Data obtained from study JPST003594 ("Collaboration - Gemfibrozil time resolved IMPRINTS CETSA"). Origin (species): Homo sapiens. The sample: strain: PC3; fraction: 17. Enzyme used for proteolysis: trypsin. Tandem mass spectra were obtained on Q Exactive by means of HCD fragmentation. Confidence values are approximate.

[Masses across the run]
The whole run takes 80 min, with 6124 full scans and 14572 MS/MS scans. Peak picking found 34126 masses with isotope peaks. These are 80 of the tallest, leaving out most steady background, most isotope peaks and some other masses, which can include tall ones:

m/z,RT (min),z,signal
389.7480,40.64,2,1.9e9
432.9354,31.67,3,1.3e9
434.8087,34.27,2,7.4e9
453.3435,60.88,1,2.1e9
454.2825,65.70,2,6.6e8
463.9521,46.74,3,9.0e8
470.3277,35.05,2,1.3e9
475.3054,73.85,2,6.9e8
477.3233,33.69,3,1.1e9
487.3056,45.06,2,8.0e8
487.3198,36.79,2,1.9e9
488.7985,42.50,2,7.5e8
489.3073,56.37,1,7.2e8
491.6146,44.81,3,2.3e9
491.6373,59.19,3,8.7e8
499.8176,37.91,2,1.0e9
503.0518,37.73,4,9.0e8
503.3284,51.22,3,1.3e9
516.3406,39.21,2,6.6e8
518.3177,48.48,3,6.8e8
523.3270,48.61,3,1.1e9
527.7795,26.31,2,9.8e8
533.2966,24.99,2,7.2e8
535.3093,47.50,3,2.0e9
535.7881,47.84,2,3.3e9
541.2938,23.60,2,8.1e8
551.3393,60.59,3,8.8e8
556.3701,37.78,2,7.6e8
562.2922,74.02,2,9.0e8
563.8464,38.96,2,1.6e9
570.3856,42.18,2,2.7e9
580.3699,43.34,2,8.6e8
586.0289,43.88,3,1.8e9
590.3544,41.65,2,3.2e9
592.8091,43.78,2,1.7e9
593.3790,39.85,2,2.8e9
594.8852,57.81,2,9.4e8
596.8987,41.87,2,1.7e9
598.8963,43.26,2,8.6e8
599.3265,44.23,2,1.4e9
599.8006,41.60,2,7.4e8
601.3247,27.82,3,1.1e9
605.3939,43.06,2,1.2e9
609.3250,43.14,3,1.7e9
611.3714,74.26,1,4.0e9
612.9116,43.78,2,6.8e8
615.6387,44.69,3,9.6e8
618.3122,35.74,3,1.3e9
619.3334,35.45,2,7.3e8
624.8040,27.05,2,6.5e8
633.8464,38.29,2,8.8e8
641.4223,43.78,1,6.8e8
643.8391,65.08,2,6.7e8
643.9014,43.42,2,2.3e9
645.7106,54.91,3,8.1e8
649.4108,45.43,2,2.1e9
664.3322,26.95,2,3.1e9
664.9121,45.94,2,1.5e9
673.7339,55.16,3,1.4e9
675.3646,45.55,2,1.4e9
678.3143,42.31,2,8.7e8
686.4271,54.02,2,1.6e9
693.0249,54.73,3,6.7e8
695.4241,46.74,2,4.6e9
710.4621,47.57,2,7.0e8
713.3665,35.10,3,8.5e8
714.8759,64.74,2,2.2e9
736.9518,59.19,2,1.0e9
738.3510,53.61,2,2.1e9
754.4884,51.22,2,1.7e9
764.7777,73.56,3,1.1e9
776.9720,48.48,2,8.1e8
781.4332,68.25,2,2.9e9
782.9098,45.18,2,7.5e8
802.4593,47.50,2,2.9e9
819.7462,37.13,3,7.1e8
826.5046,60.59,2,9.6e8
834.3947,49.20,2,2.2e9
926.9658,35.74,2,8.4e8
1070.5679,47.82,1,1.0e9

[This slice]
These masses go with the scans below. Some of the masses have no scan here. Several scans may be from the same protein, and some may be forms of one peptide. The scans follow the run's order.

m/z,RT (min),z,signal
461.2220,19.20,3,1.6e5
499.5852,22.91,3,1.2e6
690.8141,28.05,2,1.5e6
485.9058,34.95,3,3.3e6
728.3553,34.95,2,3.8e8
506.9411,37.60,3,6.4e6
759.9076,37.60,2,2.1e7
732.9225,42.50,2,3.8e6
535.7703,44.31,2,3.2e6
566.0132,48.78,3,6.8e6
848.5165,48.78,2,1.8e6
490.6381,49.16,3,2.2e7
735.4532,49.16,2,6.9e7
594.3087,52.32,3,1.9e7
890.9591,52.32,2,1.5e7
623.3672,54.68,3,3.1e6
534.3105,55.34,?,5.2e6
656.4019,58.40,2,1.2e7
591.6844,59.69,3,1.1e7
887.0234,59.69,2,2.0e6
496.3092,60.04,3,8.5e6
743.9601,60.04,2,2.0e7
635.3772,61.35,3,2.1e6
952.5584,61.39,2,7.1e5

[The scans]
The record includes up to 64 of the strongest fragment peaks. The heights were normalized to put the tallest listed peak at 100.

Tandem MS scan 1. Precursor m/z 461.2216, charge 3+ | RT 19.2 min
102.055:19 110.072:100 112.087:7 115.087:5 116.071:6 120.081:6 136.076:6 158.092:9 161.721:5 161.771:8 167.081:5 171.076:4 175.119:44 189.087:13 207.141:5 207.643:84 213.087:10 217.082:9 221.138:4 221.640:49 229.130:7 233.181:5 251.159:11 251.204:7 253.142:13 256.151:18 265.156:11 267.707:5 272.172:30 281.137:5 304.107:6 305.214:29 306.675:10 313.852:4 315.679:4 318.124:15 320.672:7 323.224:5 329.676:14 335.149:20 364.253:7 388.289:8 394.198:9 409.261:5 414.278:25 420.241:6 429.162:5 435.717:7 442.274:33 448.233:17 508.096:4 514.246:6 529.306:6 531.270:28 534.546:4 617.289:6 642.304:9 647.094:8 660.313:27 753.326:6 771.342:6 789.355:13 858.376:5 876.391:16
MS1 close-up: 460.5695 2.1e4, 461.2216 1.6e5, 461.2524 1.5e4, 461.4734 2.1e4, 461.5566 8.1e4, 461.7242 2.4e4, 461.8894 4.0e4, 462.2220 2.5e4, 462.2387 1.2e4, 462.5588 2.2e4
Putative peptide: (tmtpro)-HSEEM(ox)IC(cam)R
Est. probability: 99%
Source protein: E3 ubiquitin-protein ligase RNF213 (RNF213, Q63HN8)
Fragment assignments: 175.12 (y1 +R) | 335.15 (y2 +C(cam)) | 448.23 (y3 +I) | 442.27 (b1 +(tmtpro)-H) | 221.64 (b1(2+)) | 529.31 (b2 +S) | 265.16 (b2(2+)) | 329.68 (b3(2+) +E) | 394.20 (b4(2+) +E) | 158.09 (y1-NH3) | 318.12 (y2-NH3) | 531.27 (y4-CH4SO) | 660.31 (y5-CH4SO) | 789.36 (y6-CH4SO) | 876.39 (y7-CH4SO) | 256.15 (b2-H2O(2+)) | 320.67 (b3-H2O(2+)) | 414.28 (a1) | 189.09 (SE-CO internal) | 217.08 (SE internal) | 102.06 (Imm-E) | 110.07 (Imm-H) | 112.09 (Imm-R-NH3) | 305.21 (intact tag)

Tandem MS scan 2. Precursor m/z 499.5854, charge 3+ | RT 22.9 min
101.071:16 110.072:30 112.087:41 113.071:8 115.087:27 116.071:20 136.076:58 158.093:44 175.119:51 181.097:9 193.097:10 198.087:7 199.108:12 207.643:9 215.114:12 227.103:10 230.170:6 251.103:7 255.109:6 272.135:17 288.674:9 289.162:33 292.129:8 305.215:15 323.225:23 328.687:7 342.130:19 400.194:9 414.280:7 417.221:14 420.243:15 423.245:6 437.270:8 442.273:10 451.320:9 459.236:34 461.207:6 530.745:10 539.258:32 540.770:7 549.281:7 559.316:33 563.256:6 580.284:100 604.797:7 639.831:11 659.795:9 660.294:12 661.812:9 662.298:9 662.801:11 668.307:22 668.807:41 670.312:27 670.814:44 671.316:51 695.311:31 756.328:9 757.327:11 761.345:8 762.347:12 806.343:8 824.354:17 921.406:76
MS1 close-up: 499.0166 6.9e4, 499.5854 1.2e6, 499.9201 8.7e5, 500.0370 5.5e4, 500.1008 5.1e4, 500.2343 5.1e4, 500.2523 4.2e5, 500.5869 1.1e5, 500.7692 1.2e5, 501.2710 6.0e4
Putative peptide: (tmtpro)-N(deam)RPEDYQGGR
Est. probability: 99%
Source protein: Protein disulfide-isomerase A6 (PDIA6, Q15084)
Fragment assignments: 175.12 (y1 +R) | 289.16 (y3 +GG) | 417.22 (y4 +Q) | 580.28 (y5 +Y) | 695.31 (y6 +D) | 824.35 (y7 +E) | 921.41 (y8 +P) | 461.21 (y8(2+)) | 539.26 (y9(2+) +R) | 420.24 (b1 +(tmtpro)-N(deam)) | 288.67 (b2(2+) +R) | 459.24 (b5(2+) +PED) | 540.77 (b6(2+) +Y) | 604.80 (b7(2+) +Q) | 158.09 (y1-NH3) | 215.11 (y2-NH3) | 272.14 (y3-NH3) | 400.19 (y4-NH3) | 563.26 (y5-NH3) | 806.34 (y7-H2O) | 530.75 (y9-NH3(2+)) | 559.32 (b2-NH3) | 328.69 (b3-NH3(2+)) | 199.11 (PE-CO internal) | 227.10 (PE internal) | 292.13 (YQ internal) | 342.13 (PED internal) | 101.07 (Imm-Q) | 112.09 (Imm-R-NH3) | 136.08 (Imm-Y) | 305.22 (intact tag)

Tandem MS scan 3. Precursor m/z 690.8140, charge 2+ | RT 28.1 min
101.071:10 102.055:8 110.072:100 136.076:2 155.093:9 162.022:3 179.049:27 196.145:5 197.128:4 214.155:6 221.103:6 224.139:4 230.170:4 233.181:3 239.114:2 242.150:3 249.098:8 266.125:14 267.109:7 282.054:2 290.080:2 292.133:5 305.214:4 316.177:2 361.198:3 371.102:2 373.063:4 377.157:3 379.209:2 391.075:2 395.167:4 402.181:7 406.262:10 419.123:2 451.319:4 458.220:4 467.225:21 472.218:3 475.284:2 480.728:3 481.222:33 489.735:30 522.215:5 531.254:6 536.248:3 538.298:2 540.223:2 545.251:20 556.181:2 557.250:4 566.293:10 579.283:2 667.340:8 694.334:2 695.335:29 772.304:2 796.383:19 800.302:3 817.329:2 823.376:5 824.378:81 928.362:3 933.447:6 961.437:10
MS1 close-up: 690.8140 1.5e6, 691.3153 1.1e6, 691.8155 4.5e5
Putative peptide: (tmtpro)-TC(cam)EEHQLC(cam)
Est. probability: 99%
Source protein: Protein disulfide-isomerase A6 (PDIA6, Q15084)
Fragment assignments: 179.05 (y1 +C(cam)) | 292.13 (y2 +L) | 557.25 (y4 +HQ) | 406.26 (b1 +(tmtpro)-T) | 566.29 (b2 +C(cam)) | 695.34 (b3 +E) | 824.38 (b4 +E) | 961.44 (b5 +H) | 481.22 (b5(2+)) | 545.25 (b6(2+) +Q) | 402.18 (y3-H2O) | 540.22 (y4-NH3) | 472.22 (b5-H2O(2+)) | 536.25 (b6-H2O(2+)) | 538.30 (a2) | 667.34 (a3) | 796.38 (a4) | 933.45 (a5) | 214.16 (QL-CO internal) | 239.11 (EH-CO internal) | 242.15 (QL internal) | 249.10 (EH-H2O internal) | 266.13 (HQ internal) | 267.11 (EH internal) | 290.08 (C(cam)E internal) | 377.16 (EHQ-H2O internal) | 379.21 (HQL internal) | 395.17 (EHQ internal) | 419.12 (C(cam)EE internal) | 556.18 (C(cam)EEH internal) | 101.07 (Imm-Q) | 102.06 (Imm-E) | 110.07 (Imm-H) | 305.21 (intact tag)

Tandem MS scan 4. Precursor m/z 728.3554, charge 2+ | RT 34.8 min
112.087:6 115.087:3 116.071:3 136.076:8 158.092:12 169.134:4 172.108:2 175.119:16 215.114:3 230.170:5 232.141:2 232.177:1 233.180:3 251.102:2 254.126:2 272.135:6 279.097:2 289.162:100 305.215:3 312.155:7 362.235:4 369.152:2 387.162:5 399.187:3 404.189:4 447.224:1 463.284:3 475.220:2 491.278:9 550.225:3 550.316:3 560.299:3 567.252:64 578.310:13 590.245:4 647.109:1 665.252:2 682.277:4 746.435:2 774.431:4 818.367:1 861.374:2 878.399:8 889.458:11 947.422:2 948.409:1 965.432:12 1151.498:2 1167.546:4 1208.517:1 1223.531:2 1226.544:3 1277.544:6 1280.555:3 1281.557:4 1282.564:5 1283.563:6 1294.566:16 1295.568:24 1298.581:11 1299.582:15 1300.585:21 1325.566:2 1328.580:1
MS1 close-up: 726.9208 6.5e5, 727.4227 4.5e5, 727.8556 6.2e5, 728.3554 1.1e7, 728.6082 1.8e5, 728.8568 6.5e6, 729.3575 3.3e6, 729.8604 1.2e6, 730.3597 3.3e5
Putative peptide: (tmtpro)-GESPVDYDGGR
Est. probability: 99%
Source protein: Protein disulfide-isomerase A6 (PDIA6, Q15084)
Fragment assignments: 175.12 (y1 +R) | 232.14 (y2 +G) | 289.16 (y3 +G) | 404.19 (y4 +D) | 567.25 (y5 +Y) | 682.28 (y6 +D) | 878.40 (y8 +PV) | 965.43 (y9 +S) | 362.24 (b1 +(tmtpro)-G) | 491.28 (b2 +E) | 578.31 (b3 +S) | 774.43 (b5 +PV) | 889.46 (b6 +D) | 1167.55 (b8 +YD) | 158.09 (y1-NH3) | 215.11 (y2-NH3) | 272.14 (y3-NH3) | 387.16 (y4-NH3) | 550.23 (y5-NH3) | 665.25 (y6-NH3) | 861.37 (y8-NH3) | 947.42 (y9-H2O) | 948.41 (y9-NH3) | 560.30 (b3-H2O) | 463.28 (a2) | 550.32 (a3) | 746.44 (a5) | 251.10 (DY-CO internal) | 279.10 (DY internal) | 312.16 (PVD internal) | 399.19 (SPVD internal) | 475.22 (PVDY internal) | 590.25 (PVDYD internal) | 112.09 (Imm-R-NH3) | 136.08 (Imm-Y) | 305.22 (intact tag)

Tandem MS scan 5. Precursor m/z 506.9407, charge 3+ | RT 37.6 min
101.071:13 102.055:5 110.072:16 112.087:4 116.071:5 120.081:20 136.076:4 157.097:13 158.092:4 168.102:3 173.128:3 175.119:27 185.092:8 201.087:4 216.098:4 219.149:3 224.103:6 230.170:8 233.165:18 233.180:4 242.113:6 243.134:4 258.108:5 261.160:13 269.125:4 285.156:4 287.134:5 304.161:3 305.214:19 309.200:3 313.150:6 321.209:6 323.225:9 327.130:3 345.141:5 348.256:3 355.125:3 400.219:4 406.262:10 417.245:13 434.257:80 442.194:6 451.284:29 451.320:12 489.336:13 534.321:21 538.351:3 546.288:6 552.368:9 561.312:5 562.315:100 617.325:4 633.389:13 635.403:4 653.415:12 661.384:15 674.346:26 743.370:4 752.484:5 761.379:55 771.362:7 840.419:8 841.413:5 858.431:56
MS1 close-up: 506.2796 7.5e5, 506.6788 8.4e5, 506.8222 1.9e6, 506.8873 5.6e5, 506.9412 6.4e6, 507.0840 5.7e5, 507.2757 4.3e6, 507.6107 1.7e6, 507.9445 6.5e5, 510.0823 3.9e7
Putative peptide: (tmtpro)-EQVPSGAELER
Est. probability: 99%
Source protein: LIM domain only protein 7 (LMO7, Q8WWI1)
Fragment assignments: 175.12 (y1 +R) | 304.16 (y2 +E) | 417.25 (y3 +L) | 546.29 (y4 +E) | 617.33 (y5 +A) | 674.35 (y6 +G) | 761.38 (y7 +S) | 858.43 (y8 +P) | 434.26 (b1 +(tmtpro)-E) | 562.32 (b2 +Q) | 661.38 (b3 +V) | 158.09 (y1-NH3) | 287.13 (y2-NH3) | 400.22 (y3-NH3) | 743.37 (y7-H2O) | 840.42 (y8-H2O) | 841.41 (y8-NH3) | 406.26 (a1) | 534.32 (a2) | 633.39 (a3) | 157.10 (PS-CO internal) | 185.09 (PS internal) | 201.09 (AE internal) | 216.10 (SGA internal) | 224.10 (PSG-H2O internal) | 242.11 (PSG internal) | 243.13 (EL internal) | 258.11 (GAE internal) | 313.15 (PSGA internal) | 345.14 (SGAE internal) | 442.19 (PSGAE internal) | 101.07 (Imm-Q) | 102.06 (Imm-E) | 112.09 (Imm-R-NH3) | 305.21 (intact tag)

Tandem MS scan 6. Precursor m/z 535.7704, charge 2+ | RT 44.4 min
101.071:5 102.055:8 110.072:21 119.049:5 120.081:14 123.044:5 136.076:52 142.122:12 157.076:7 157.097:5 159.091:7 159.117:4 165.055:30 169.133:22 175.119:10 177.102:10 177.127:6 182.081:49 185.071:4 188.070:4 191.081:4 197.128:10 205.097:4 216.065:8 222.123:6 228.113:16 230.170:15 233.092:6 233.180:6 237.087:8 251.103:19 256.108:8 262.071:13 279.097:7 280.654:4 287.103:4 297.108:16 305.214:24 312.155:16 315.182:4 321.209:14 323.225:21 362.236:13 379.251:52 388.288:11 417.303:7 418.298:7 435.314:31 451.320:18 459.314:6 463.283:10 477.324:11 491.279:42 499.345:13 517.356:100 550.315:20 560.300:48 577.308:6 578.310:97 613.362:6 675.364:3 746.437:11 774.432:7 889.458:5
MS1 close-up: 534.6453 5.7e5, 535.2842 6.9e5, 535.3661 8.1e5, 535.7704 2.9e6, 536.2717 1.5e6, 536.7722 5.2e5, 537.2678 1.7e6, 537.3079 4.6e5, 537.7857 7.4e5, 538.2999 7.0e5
Compared with scan 4, the neutral mass is about 385.17 Da lighter. Shared peaks include that scan's b1, b2, b3, b5 and b6. Moved by the same mass: scan 4's y5 to 182.08 (y1 here), y6 to 297.11 (y2 here).
Putative peptide: (tmtpro)-GESPVDY
Est. probability: 99%
Source protein: Protein disulfide-isomerase A6 (PDIA6, Q15084)
Fragment assignments: 182.08 (y1 +Y) | 297.11 (y2 +D) | 362.24 (b1 +(tmtpro)-G) | 491.28 (b2 +E) | 578.31 (b3 +S) | 675.36 (b4 +P) | 774.43 (b5 +V) | 889.46 (b6 +D) | 279.10 (y2-H2O) | 560.30 (b3-H2O) | 463.28 (a2) | 550.32 (a3) | 746.44 (a5) | 312.16 (PVD internal) | 102.06 (Imm-E) | 136.08 (Imm-Y) | 305.21 (intact tag)

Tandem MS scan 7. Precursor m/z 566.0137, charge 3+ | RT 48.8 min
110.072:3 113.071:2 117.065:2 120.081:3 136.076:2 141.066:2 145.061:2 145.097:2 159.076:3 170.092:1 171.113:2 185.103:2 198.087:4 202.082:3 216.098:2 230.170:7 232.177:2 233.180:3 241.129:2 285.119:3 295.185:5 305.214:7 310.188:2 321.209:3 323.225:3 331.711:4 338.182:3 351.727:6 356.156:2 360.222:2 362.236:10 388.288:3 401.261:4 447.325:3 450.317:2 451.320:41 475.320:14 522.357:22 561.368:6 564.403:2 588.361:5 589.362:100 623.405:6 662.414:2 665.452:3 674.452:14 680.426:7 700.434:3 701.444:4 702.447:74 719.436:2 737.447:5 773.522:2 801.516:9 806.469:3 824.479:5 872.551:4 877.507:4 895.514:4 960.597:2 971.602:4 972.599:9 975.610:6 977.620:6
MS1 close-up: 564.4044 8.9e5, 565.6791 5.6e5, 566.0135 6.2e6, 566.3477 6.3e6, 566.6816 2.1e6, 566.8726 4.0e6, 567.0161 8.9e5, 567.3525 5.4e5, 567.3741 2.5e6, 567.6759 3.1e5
Putative peptide: (tmtpro)-GLNLVASGGTAK(tmtpro)
Est. probability: 99%
Source protein: Bifunctional purine biosynthesis protein ATIC (ATIC, P31939)
Fragment assignments: 451.32 (y1 +K(tmtpro)) | 522.36 (y2 +A) | 623.41 (y3 +T) | 680.43 (y4 +G) | 737.45 (y5 +G) | 824.48 (y6 +S) | 895.51 (y7 +A) | 362.24 (b1 +(tmtpro)-G) | 475.32 (b2 +L) | 589.36 (b3 +N) | 702.45 (b4 +L) | 801.52 (b5 +V) | 872.55 (b6 +A) | 662.41 (y4-H2O) | 331.71 (y4-H2O(2+)) | 719.44 (y5-H2O) | 360.22 (y5-H2O(2+)) | 806.47 (y6-H2O) | 877.51 (y7-H2O) | 447.33 (a2) | 561.37 (a3) | 674.45 (a4) | 773.52 (a5) | 117.07 (SG-CO internal) | 141.07 (AS-H2O internal) | 145.06 (SG internal) | 159.08 (AS internal) | 171.11 (VA internal) | 198.09 (ASG-H2O internal) | 202.08 (SGG internal) | 216.10 (ASG internal) | 305.21 (intact tag)

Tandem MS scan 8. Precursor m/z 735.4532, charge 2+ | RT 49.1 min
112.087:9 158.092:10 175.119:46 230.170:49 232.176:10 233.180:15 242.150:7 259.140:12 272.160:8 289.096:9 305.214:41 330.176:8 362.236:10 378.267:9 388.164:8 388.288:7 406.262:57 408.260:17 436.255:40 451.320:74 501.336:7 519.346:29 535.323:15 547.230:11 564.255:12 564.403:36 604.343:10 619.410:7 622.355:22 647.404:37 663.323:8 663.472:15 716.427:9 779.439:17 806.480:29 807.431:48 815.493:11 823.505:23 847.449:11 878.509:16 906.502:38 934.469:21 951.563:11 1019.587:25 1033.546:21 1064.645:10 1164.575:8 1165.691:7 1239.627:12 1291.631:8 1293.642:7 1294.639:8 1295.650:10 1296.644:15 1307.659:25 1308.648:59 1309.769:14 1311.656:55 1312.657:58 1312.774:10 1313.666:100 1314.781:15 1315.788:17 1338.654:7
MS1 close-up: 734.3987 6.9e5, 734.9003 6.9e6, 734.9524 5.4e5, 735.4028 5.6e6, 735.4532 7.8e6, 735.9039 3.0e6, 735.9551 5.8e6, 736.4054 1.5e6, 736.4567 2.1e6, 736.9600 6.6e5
Putative peptide: (tmtpro)-TLQC(cam)VLK(tmtpro)
Est. probability: 99%
Source protein: D-aminoacyl-tRNA deacylase 1 (DTD1, Q8TEA8)
Fragment assignments: 451.32 (y1 +K(tmtpro)) | 564.40 (y2 +L) | 663.47 (y3 +V) | 823.51 (y4 +C(cam)) | 951.56 (y5 +Q) | 1064.65 (y6 +L) | 406.26 (b1 +(tmtpro)-T) | 519.35 (b2 +L) | 647.40 (b3 +Q) | 807.43 (b4 +C(cam)) | 906.50 (b5 +V) | 1019.59 (b6 +L) | 806.48 (y4-NH3) | 501.34 (b2-H2O) | 378.27 (a1) | 619.41 (a3) | 779.44 (a4) | 878.51 (a5) | 388.16 (QC(cam)V internal) | 305.21 (intact tag)

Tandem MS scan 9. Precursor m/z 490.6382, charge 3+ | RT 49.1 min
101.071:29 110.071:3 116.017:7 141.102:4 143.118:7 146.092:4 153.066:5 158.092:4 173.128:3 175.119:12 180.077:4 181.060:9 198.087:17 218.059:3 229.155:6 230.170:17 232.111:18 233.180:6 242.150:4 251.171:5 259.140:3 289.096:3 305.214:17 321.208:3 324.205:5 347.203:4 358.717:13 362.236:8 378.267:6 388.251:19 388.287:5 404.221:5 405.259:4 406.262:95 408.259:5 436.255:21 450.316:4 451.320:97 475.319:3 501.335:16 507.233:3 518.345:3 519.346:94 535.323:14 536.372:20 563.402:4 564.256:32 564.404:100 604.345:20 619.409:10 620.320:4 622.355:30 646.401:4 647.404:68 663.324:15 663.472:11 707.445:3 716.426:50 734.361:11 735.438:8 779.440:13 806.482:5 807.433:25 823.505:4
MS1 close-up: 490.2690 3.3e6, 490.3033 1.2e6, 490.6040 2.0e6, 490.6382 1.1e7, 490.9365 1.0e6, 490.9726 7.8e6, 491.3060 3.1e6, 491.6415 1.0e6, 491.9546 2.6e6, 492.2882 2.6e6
The same neutral mass as scan 8, in a different charge state and at about the same time. Recurring here: that scan's b1, b2, b3, b4, y1, y2, y3 and y4.
Putative peptide: (tmtpro)-TLQC(cam)VLK(tmtpro)
Est. probability: 99%
Source protein: D-aminoacyl-tRNA deacylase 1 (DTD1, Q8TEA8)
Fragment assignments: 451.32 (y1 +K(tmtpro)) | 564.40 (y2 +L) | 663.47 (y3 +V) | 823.51 (y4 +C(cam)) | 406.26 (b1 +(tmtpro)-T) | 519.35 (b2 +L) | 647.40 (b3 +Q) | 807.43 (b4 +C(cam)) | 806.48 (y4-NH3) | 501.34 (b2-H2O) | 378.27 (a1) | 619.41 (a3) | 779.44 (a4) | 242.15 (LQ internal) | 289.10 (QC(cam) internal) | 101.07 (Imm-Q) | 305.21 (intact tag)

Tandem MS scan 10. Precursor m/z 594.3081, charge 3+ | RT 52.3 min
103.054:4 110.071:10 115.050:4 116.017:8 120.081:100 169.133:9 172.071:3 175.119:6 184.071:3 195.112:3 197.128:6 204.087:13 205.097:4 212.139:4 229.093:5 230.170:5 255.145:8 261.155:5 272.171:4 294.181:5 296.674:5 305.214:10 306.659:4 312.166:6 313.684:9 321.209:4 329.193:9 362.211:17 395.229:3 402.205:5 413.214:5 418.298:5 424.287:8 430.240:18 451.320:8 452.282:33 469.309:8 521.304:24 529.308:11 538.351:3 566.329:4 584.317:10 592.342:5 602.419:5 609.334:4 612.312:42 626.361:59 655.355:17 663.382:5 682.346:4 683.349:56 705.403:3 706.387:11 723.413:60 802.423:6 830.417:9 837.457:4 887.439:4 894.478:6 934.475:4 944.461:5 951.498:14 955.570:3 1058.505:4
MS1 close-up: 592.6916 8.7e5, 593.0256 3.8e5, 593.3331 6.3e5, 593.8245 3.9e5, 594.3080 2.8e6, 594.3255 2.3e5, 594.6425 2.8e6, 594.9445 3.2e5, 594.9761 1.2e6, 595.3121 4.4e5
Putative peptide: (tmtpro)-FC(cam)AFGGNPPVTGPR
Est. probability: 99%
Source protein: DNA-directed RNA polymerase I subunit RPA34 (POLR1G, O15446)
Fragment assignments: 175.12 (y1 +R) | 272.17 (y2 +P) | 329.19 (y3 +G) | 430.24 (y4 +T) | 529.31 (y5 +V) | 626.36 (y6 +P) | 313.68 (y6(2+)) | 723.41 (y7 +P) | 362.21 (y7(2+)) | 837.46 (y8 +N) | 894.48 (y9 +G) | 951.50 (y10 +G) | 452.28 (b1 +(tmtpro)-F) | 612.31 (b2 +C(cam)) | 683.35 (b3 +A) | 830.42 (b4 +F) | 887.44 (b5 +G) | 944.46 (b6 +G) | 1058.51 (b7 +N) | 255.15 (y2-NH3) | 312.17 (y3-NH3) | 413.21 (y4-NH3) | 609.33 (y6-NH3) | 705.40 (y7-H2O) | 706.39 (y7-NH3) | 934.48 (y10-NH3) | 424.29 (a1) | 584.32 (a2) | 655.36 (a3) | 802.42 (a4) | 115.05 (GG internal) | 169.13 (PV-CO internal) | 172.07 (GN internal) | 195.11 (PP internal) | 197.13 (PV internal) | 205.10 (FG internal) | 229.09 (GGN internal) | 294.18 (PPV internal) | 395.23 (PPVT internal) | 120.08 (Imm-F) | 305.21 (intact tag)

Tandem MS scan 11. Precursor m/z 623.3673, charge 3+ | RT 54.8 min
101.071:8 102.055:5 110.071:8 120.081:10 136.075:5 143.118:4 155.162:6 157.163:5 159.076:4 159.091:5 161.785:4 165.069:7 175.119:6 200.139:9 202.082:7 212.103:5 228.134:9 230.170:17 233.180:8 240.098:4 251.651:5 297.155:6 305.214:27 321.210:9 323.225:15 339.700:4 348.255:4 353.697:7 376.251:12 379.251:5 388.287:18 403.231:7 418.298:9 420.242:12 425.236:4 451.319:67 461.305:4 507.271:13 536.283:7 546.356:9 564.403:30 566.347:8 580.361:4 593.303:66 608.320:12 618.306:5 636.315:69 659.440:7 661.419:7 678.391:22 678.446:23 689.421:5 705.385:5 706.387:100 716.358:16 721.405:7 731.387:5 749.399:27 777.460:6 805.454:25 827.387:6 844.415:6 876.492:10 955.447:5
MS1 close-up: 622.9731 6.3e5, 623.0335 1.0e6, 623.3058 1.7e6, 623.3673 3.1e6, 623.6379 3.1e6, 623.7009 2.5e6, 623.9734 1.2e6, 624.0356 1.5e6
Putative peptide: (tmtpro)-AC(cam)GLVASNLNLK(tmtpro)
Est. probability: 99%
Source protein: Galectin-1 (LGALS1, P09382)
Fragment assignments: 451.32 (y1 +K(tmtpro)) | 564.40 (y2 +L) | 678.45 (y3 +N) | 376.25 (b1 +(tmtpro)-A) | 536.28 (b2 +C(cam)) | 593.30 (b3 +G) | 706.39 (b4 +L) | 805.45 (b5 +V) | 876.49 (b6 +A) | 661.42 (y3-NH3) | 348.26 (a1) | 678.39 (a4) | 777.46 (a5) | 159.08 (AS internal) | 200.14 (NL-CO internal) | 202.08 (SN internal) | 228.13 (NL internal) | 305.21 (intact tag)

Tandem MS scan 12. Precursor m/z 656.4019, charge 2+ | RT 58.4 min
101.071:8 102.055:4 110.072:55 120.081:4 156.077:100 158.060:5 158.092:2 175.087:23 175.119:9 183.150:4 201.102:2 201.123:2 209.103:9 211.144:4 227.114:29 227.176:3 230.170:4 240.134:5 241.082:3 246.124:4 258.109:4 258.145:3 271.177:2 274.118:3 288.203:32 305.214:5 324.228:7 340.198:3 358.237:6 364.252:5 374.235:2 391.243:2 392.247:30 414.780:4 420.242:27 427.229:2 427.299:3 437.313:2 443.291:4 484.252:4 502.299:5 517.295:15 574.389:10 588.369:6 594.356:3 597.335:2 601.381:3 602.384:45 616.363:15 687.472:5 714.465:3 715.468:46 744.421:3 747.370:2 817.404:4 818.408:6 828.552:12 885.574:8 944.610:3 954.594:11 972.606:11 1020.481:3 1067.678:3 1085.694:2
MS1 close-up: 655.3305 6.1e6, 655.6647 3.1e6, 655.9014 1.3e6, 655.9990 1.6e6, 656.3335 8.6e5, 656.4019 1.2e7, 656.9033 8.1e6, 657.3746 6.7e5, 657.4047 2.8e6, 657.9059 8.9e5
Putative peptide: (tmtpro)-SPILLGSLAH
Est. probability: 99%
Source protein: 3-hydroxyisobutyrate dehydrogenase, mitochondrial (HIBADH, P31937)
Fragment assignments: 156.08 (y1 +H) | 227.11 (y2 +A) | 340.20 (y3 +L) | 427.23 (y4 +S) | 484.25 (y5 +G) | 597.34 (y6 +L) | 392.25 (b1 +(tmtpro)-S) | 602.38 (b3 +PI) | 715.47 (b4 +L) | 828.55 (b5 +L) | 885.57 (b6 +G) | 972.61 (b7 +S) | 1085.69 (b8 +L) | 209.10 (y2-H2O) | 954.59 (b7-H2O) | 1067.68 (b8-H2O) | 364.25 (a1) | 574.39 (a3) | 687.47 (a4) | 944.61 (a7) | 183.15 (PI-CO internal) | 201.12 (SL internal) | 211.14 (PI internal) | 227.18 (IL internal) | 240.13 (LGS-H2O internal) | 258.15 (LGS internal) | 324.23 (PIL internal) | 437.31 (PILL internal) | 110.07 (Imm-H) | 305.21 (intact tag)

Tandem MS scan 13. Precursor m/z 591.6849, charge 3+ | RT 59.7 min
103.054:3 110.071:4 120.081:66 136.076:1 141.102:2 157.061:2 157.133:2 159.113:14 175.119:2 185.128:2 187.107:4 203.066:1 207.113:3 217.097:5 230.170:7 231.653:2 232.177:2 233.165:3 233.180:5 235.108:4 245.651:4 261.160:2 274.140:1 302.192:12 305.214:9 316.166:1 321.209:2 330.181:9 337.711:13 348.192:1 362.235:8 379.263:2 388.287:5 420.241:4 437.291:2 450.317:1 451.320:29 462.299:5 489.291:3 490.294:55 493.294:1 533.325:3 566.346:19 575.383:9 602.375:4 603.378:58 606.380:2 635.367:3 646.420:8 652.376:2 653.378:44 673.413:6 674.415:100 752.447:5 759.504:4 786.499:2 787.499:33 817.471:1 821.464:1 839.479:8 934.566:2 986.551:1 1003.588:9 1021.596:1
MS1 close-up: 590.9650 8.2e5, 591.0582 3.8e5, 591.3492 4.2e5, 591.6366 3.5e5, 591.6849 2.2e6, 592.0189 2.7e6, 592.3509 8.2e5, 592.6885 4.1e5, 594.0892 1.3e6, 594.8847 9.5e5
Putative peptide: (tmtpro)-GQLALFSVSDK(tmtpro)
Est. probability: 99%
Source protein: Bifunctional purine biosynthesis protein ATIC (ATIC, P31939)
Fragment assignments: 451.32 (y1 +K(tmtpro)) | 566.35 (y2 +D) | 653.38 (y3 +S) | 752.45 (y4 +V) | 839.48 (y5 +S) | 420.24 (y5(2+)) | 986.55 (y6 +F) | 362.24 (b1 +(tmtpro)-G) | 490.29 (b2 +Q) | 603.38 (b3 +L) | 674.42 (b4 +A) | 787.50 (b5 +L) | 934.57 (b6 +F) | 1021.60 (b7 +S) | 635.37 (y3-H2O) | 821.46 (y5-H2O) | 1003.59 (b7-H2O) | 462.30 (a2) | 575.38 (a3) | 646.42 (a4) | 759.50 (a5) | 157.13 (LA-CO internal) | 159.11 (SV-CO internal) | 185.13 (LA internal) | 187.11 (SV internal) | 203.07 (SD internal) | 207.11 (FS-CO internal) | 217.10 (FS-H2O internal) | 233.17 (LF-CO internal) | 235.11 (FS internal) | 261.16 (LF internal) | 274.14 (SVS internal) | 330.18 (LFS-H2O internal) | 348.19 (LFS internal) | 120.08 (Imm-F) | 305.21 (intact tag)

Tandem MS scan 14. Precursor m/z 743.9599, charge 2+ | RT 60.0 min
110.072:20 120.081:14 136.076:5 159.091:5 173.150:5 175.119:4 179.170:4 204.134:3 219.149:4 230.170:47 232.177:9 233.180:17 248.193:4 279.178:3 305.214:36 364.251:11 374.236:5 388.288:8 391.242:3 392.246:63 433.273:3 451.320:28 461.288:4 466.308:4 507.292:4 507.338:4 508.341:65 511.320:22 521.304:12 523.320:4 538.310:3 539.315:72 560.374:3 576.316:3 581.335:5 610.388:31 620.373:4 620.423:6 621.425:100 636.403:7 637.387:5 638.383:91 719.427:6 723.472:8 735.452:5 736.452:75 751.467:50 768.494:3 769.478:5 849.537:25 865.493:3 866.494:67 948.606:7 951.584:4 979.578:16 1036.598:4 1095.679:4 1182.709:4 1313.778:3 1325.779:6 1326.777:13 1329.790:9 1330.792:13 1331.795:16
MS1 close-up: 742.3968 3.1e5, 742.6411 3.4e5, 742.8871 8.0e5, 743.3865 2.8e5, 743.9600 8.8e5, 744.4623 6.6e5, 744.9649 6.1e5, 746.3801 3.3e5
Putative peptide: (tmtpro)-SFVLN(deam)LGK(tmtpro)
Est. probability: 99%
Source protein: Galectin-1 (LGALS1, P09382)
Fragment assignments: 451.32 (y1 +K(tmtpro)) | 508.34 (y2 +G) | 621.43 (y3 +L) | 736.45 (y4 +N(deam)) | 849.54 (y5 +L) | 948.61 (y6 +V) | 1095.68 (y7 +F) | 392.25 (b1 +(tmtpro)-S) | 539.32 (b2 +F) | 638.38 (b3 +V) | 751.47 (b4 +L) | 866.49 (b5 +N(deam)) | 979.58 (b6 +L) | 1036.60 (b7 +G) | 719.43 (y4-NH3) | 521.30 (b2-H2O) | 620.37 (b3-H2O) | 364.25 (a1) | 511.32 (a2) | 610.39 (a3) | 723.47 (a4) | 951.58 (a6) | 735.45 (p-NH3(2+)) | 120.08 (Imm-F) | 305.21 (intact tag)

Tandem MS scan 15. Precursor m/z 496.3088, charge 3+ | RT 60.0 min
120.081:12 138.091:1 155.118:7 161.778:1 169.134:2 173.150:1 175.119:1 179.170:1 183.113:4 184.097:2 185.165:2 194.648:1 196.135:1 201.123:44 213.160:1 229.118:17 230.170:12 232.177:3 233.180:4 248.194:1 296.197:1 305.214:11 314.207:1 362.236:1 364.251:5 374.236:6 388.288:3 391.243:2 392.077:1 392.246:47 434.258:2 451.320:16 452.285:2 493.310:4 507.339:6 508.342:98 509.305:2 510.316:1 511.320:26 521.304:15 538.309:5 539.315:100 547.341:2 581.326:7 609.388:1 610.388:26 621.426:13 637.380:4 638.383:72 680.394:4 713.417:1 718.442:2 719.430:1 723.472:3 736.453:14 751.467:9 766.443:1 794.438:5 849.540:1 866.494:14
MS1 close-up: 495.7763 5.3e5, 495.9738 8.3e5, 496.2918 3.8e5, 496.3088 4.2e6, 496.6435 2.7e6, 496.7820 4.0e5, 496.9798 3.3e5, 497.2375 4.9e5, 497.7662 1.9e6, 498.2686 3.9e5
Same neutral mass as scan 14, in a different charge state and at about the same time. Recurring here: scan 14's b3, b4, b5, y1, y2, y3, y4 and y5.
Putative peptide: (tmtpro)-SFVLN(deam)LGK(tmtpro)
Est. probability: 99%
Source protein: Galectin-1 (LGALS1, P09382)
Fragment assignments: 451.32 (y1 +K(tmtpro)) | 508.34 (y2 +G) | 621.43 (y3 +L) | 736.45 (y4 +N(deam)) | 849.54 (y5 +L) | 392.25 (b1 +(tmtpro)-S) | 539.32 (b2 +F) | 638.38 (b3 +V) | 751.47 (b4 +L) | 866.49 (b5 +N(deam)) | 718.44 (y4-H2O) | 719.43 (y4-NH3) | 521.30 (b2-H2O) | 364.25 (a1) | 511.32 (a2) | 610.39 (a3) | 723.47 (a4) | 185.17 (VL-CO internal) | 201.12 (LN(deam)-CO internal) | 213.16 (VL internal) | 229.12 (LN(deam) internal) | 120.08 (Imm-F) | 305.21 (intact tag)

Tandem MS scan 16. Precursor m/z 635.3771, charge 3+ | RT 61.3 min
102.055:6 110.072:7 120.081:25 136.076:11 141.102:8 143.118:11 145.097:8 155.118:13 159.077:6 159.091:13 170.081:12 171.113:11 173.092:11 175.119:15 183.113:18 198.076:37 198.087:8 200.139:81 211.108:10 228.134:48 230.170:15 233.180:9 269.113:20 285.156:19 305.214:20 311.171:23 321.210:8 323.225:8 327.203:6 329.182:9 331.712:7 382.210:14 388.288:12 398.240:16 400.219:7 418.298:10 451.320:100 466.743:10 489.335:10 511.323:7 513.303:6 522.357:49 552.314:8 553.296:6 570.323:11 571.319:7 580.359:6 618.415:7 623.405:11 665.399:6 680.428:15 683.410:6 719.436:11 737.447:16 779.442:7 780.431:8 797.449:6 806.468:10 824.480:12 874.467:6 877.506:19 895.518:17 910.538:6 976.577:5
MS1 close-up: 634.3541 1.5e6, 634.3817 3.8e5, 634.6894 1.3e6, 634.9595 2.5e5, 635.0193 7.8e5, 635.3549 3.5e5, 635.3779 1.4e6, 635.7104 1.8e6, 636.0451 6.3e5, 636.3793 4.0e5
Relative to scan 7, the neutral mass is about 208.09 Da heavier. Shared peaks include scan 7's y1, y2, y3, y4, y5, y6 and y7. Moved by the same mass: that scan's b1 to 570.32 (b6 here), b2 to 683.41 (b7 here), b3 to 797.45 (b8 here), b4 to 910.54 (b9 here).
Putative peptide: NLTALGLNLVASGGTAK(tmtpro)
Est. probability: 99%
Source protein: Bifunctional purine biosynthesis protein ATIC (ATIC, P31939)
Fragment assignments: 451.32 (y1 +K(tmtpro)) | 522.36 (y2 +A) | 623.41 (y3 +T) | 680.43 (y4 +G) | 737.45 (y5 +G) | 824.48 (y6 +S) | 895.52 (y7 +A) | 228.13 (b2 +NL) | 329.18 (b3 +T) | 400.22 (b4 +A) | 513.30 (b5 +L) | 570.32 (b6 +G) | 683.41 (b7 +L) | 797.45 (b8 +N) | 910.54 (b9 +L) | 331.71 (y4-H2O(2+)) | 719.44 (y5-H2O) | 806.47 (y6-H2O) | 877.51 (y7-H2O) | 976.58 (y8-H2O) | 211.11 (b2-NH3) | 311.17 (b3-H2O) | 382.21 (b4-H2O) | 552.31 (b6-H2O) | 553.30 (b6-NH3) | 665.40 (b7-H2O) | 779.44 (b8-H2O) | 780.43 (b8-NH3) | 200.14 (a2) | 143.12 (LG-CO internal) | 145.10 (TA-CO internal) | 159.08 (AS internal) | 171.11 (LG internal) | 173.09 (TA internal) | 285.16 (GLN internal) | 327.20 (NLV internal) | 398.24 (LGLN internal) | 305.21 (intact tag)

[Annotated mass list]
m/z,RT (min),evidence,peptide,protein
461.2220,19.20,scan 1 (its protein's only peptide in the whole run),(tmtpro)-HSEEM(ox)IC(cam)R,RNF213 (rests on one peptide)
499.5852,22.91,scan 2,(tmtpro)-N(deam)RPEDYQGGR,PDIA6
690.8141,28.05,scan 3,(tmtpro)-TC(cam)EEHQLC(cam),PDIA6
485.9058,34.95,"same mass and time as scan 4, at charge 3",(tmtpro)-GESPVDYDGGR,PDIA6
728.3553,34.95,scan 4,(tmtpro)-GESPVDYDGGR,PDIA6
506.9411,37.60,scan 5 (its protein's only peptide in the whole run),(tmtpro)-EQVPSGAELER,LMO7 (rests on one peptide)
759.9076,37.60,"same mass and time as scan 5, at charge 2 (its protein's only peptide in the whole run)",(tmtpro)-EQVPSGAELER,LMO7 (rests on one peptide)
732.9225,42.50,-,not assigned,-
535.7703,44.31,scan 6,(tmtpro)-GESPVDY,PDIA6
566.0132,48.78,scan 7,(tmtpro)-GLNLVASGGTAK(tmtpro),ATIC
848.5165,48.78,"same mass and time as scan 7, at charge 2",(tmtpro)-GLNLVASGGTAK(tmtpro),ATIC
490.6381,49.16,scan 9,(tmtpro)-TLQC(cam)VLK(tmtpro),DTD1
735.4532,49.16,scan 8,(tmtpro)-TLQC(cam)VLK(tmtpro),DTD1
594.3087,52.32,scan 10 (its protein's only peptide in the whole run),(tmtpro)-FC(cam)AFGGNPPVTGPR,POLR1G (rests on one peptide)
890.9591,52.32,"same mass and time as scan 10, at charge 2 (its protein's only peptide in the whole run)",(tmtpro)-FC(cam)AFGGNPPVTGPR,POLR1G (rests on one peptide)
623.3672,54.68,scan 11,(tmtpro)-AC(cam)GLVASNLNLK(tmtpro),LGALS1
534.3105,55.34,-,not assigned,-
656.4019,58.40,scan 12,(tmtpro)-SPILLGSLAH,HIBADH
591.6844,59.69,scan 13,(tmtpro)-GQLALFSVSDK(tmtpro),ATIC
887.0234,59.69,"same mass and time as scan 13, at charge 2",(tmtpro)-GQLALFSVSDK(tmtpro),ATIC
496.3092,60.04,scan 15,(tmtpro)-SFVLN(deam)LGK(tmtpro),LGALS1
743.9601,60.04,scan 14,(tmtpro)-SFVLN(deam)LGK(tmtpro),LGALS1
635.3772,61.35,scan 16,NLTALGLNLVASGGTAK(tmtpro),ATIC
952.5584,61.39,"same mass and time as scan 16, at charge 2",NLTALGLNLVASGGTAK(tmtpro),ATIC

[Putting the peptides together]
- Scans 2, 3, 4 and 6: 4 peptides of Protein disulfide-isomerase A6 (PDIA6, Q15084). These scans cover residues 109-118, 246-256 and 290-297 of its 440 residues.
- Scans 7, 13 and 16: 3 peptides of Bifunctional purine biosynthesis protein ATIC (ATIC, P31939). These scans cover residues 4-14 and 23-39 of its 592 residues.
- Scans 11, 14 and 15: 2 peptides of Galectin-1 (LGALS1, P09382). These scans cover residues 2-13 and 30-37 of its 135 residues.